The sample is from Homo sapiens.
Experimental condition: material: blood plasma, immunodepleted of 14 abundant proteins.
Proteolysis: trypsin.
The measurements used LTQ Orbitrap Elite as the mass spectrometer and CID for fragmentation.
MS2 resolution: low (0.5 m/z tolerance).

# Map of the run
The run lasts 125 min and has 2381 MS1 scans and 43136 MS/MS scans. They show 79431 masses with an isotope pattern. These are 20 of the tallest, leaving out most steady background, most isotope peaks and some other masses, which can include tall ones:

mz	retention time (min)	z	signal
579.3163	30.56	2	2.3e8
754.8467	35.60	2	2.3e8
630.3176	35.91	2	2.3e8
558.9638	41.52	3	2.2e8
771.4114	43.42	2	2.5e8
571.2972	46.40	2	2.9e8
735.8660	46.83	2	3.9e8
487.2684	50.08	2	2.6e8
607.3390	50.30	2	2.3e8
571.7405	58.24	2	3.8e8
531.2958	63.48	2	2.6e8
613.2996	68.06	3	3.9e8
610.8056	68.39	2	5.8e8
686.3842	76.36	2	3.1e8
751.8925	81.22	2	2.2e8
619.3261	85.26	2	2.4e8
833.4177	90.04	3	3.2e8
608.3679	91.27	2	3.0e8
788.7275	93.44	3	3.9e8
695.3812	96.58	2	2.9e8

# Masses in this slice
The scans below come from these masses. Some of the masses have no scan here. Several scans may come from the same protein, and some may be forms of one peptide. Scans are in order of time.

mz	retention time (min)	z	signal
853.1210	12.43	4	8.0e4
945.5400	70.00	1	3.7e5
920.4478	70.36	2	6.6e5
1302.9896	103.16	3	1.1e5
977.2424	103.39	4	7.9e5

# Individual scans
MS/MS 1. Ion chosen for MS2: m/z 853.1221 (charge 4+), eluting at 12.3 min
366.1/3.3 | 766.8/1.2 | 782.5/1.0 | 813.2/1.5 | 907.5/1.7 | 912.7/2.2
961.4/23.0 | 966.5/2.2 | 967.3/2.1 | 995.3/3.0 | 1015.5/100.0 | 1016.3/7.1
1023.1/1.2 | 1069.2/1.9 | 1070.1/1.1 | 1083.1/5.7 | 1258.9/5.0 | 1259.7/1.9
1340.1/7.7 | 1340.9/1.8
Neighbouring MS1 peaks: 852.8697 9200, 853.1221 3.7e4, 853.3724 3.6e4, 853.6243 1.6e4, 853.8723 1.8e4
Top candidate: HDLGHFMLRC(cam)LTTDEYDGHSTYPSHQYQ(deam) [25%] or HDLGHFMLRC(cam)LTTDEYDGHSTYPSHQ(deam)YQ [20%] or HDLGHFMLRC(cam)LTTDEYDGHSTYPSHQYQ isolated at M+1 [10%]
Peak identities, assuming the first:
* 366.1 = b3
* 995.3 = b16++
* 1015.5 = y17++

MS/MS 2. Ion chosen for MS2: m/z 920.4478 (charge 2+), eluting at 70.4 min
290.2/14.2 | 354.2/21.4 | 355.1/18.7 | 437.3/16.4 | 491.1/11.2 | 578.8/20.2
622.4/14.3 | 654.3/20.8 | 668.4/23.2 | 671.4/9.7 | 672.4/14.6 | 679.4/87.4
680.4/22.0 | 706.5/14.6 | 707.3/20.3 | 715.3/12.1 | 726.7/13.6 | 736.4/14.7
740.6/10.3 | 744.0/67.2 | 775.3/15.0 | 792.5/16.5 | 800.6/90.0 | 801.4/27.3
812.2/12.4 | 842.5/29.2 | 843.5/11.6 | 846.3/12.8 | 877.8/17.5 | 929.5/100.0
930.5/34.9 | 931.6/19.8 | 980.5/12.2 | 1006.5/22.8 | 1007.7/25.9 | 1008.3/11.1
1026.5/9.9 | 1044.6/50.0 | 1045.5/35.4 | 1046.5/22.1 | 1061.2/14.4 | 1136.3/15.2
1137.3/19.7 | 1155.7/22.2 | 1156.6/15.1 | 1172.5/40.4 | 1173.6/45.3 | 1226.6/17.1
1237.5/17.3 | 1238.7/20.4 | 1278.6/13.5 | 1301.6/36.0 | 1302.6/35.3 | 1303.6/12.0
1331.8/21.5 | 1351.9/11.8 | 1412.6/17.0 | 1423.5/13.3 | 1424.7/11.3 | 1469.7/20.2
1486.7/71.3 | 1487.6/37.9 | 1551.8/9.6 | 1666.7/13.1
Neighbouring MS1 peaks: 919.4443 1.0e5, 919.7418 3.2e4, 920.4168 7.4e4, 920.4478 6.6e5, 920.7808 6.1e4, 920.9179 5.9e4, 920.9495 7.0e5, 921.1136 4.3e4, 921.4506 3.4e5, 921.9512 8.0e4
Top candidate: (fo)-IVLGQEQDSYGGKFDR [85%]
Peak identities:
* 290.2 = y2
* 354.2 = b3
* 437.3 = y3
* 622.4 = y5
* 668.4 = b6
* 679.4 = y6
* 680.4 = y6 M+1
* 706.5 = y12-H2O++
* 715.3 = y12++
* 744.0 = y13++
* 800.6 = y14++
* 842.5 = y7
* 843.5 = y7 M+1
* 929.5 = y8
* 930.5 = y8 M+1
* 980.5 = b9-H2O
* 1026.5 = y9-H2O
* 1044.6 = y9
* 1045.5 = y9 M+1
* 1172.5 = y10
* 1301.6 = y11
* 1302.6 = y11 M+1
* 1469.7 = y13-NH3
* 1486.7 = y13
* 1487.6 = y13 M+1

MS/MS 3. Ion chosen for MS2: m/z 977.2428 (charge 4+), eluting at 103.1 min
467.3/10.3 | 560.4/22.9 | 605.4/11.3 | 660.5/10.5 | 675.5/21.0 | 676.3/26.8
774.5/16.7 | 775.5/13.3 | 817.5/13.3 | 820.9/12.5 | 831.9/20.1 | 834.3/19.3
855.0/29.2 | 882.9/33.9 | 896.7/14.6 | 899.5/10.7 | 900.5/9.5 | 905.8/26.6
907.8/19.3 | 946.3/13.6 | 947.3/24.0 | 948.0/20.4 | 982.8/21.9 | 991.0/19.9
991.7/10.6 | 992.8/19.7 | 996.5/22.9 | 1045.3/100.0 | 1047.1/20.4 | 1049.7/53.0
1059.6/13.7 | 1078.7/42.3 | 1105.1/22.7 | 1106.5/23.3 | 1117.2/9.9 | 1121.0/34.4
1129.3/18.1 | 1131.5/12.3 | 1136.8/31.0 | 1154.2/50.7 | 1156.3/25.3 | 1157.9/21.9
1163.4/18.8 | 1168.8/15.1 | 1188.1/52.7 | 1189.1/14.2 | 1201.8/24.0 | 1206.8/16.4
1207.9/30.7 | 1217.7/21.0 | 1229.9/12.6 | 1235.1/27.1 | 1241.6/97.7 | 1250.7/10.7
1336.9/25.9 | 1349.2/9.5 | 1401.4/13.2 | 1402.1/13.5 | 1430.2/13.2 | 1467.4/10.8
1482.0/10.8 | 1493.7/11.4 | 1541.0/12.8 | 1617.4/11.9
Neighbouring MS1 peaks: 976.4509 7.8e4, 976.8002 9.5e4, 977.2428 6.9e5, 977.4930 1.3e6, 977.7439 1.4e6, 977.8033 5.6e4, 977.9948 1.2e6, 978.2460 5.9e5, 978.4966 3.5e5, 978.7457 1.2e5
Top candidate: NAAENGAIQNLIKEEAFLGITDEKTEGQFVDLTGNR [99%]
Peak identities:
* 560.4 = y5
* 675.5 = y6
* 774.5 = y7
* 855.0 = y15++
* 907.8 = b17++
* 992.8 = b19++
* 1045.3 = b29+++
* 1047.1 = y19++
* 1049.7 = y9
* 1106.5 = y10
* 1121.0 = y20++
* 1154.2 = b32+++
* 1156.3 = y21++
* 1188.1 = b33+++
* 1206.8 = b34+++
* 1349.2 = y24++
* 1493.7 = b28++

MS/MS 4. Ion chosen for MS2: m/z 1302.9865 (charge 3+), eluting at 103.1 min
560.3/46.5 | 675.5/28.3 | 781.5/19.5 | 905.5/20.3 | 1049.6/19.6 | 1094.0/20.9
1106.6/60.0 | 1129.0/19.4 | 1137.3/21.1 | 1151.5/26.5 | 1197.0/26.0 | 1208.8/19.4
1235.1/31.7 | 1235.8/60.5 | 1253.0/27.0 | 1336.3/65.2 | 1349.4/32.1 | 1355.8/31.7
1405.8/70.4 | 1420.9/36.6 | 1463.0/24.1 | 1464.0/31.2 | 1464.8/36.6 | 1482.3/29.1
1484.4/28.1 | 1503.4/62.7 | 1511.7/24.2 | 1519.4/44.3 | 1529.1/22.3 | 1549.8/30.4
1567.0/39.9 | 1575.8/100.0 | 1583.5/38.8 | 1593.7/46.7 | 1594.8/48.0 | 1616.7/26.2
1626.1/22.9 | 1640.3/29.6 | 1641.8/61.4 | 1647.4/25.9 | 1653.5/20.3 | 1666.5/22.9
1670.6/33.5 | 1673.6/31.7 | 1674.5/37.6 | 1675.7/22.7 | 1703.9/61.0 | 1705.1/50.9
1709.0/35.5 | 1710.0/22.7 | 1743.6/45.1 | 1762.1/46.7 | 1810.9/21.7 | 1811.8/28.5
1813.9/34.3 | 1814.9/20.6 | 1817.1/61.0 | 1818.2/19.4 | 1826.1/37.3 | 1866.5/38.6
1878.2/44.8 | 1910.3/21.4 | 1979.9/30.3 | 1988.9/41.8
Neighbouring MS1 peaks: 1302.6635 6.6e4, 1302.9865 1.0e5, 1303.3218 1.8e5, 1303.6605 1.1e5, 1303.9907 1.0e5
Compared with scan 3, the neutral mass is about 1.00 Da heavier. Recurring here: scan 3's y5, y6, y10 and y24++.
Top candidate: NAAEN(deam)GAIQNLIKEEAFLGITDEKTEGQFVDLTGNR [50%] or NAAENGAIQNLIKEEAFLGITDEKTEGQFVDLTGNR isolated at M+1 [15%] or NAAENGAIQN(deam)LIKEEAFLGITDEKTEGQFVDLTGNR [5%] or NAAENGAIQ(deam)NLIKEEAFLGITDEKTEGQFVDLTGNR [5%]
Peak identities, assuming the first:
* 560.3 = y5
* 675.5 = y6
* 905.5 = y16++
* 1049.6 = b20++ or y9
* 1094.0 = y29+++
* 1106.6 = y10
* 1235.8 = y11
* 1349.4 = y24++
* 1405.8 = y25++
* 1464.8 = y13
* 1519.4 = y27++
* 1583.5 = y28++
* 1593.7 = y14
* 1594.8 = y14 M+1
* 1616.7 = b30++
* 1640.3 = y29++
* 1666.5 = y30-H2O++
* 1674.5 = b31++
* 1675.7 = y30++
* 1703.9 = y31++
* 1709.0 = y15
* 1710.0 = y15 M+1
* 1826.1 = y33++
* 1979.9 = y18

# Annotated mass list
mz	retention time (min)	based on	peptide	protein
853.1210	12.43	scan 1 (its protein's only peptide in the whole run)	HDLGHFMLRC(cam)LTTDEYDGHSTYPSHQYQ(deam) (only a guess)	BLVRB, if the peptide is right (rests on one peptide)
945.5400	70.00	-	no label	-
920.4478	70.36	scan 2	(fo)-IVLGQEQDSYGGKFDR	APCS
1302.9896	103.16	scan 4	NAAEN(deam)GAIQNLIKEEAFLGITDEKTEGQFVDLTGNR (uncertain)	MBL2, if the peptide is right
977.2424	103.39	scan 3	NAAENGAIQNLIKEEAFLGITDEKTEGQFVDLTGNR	MBL2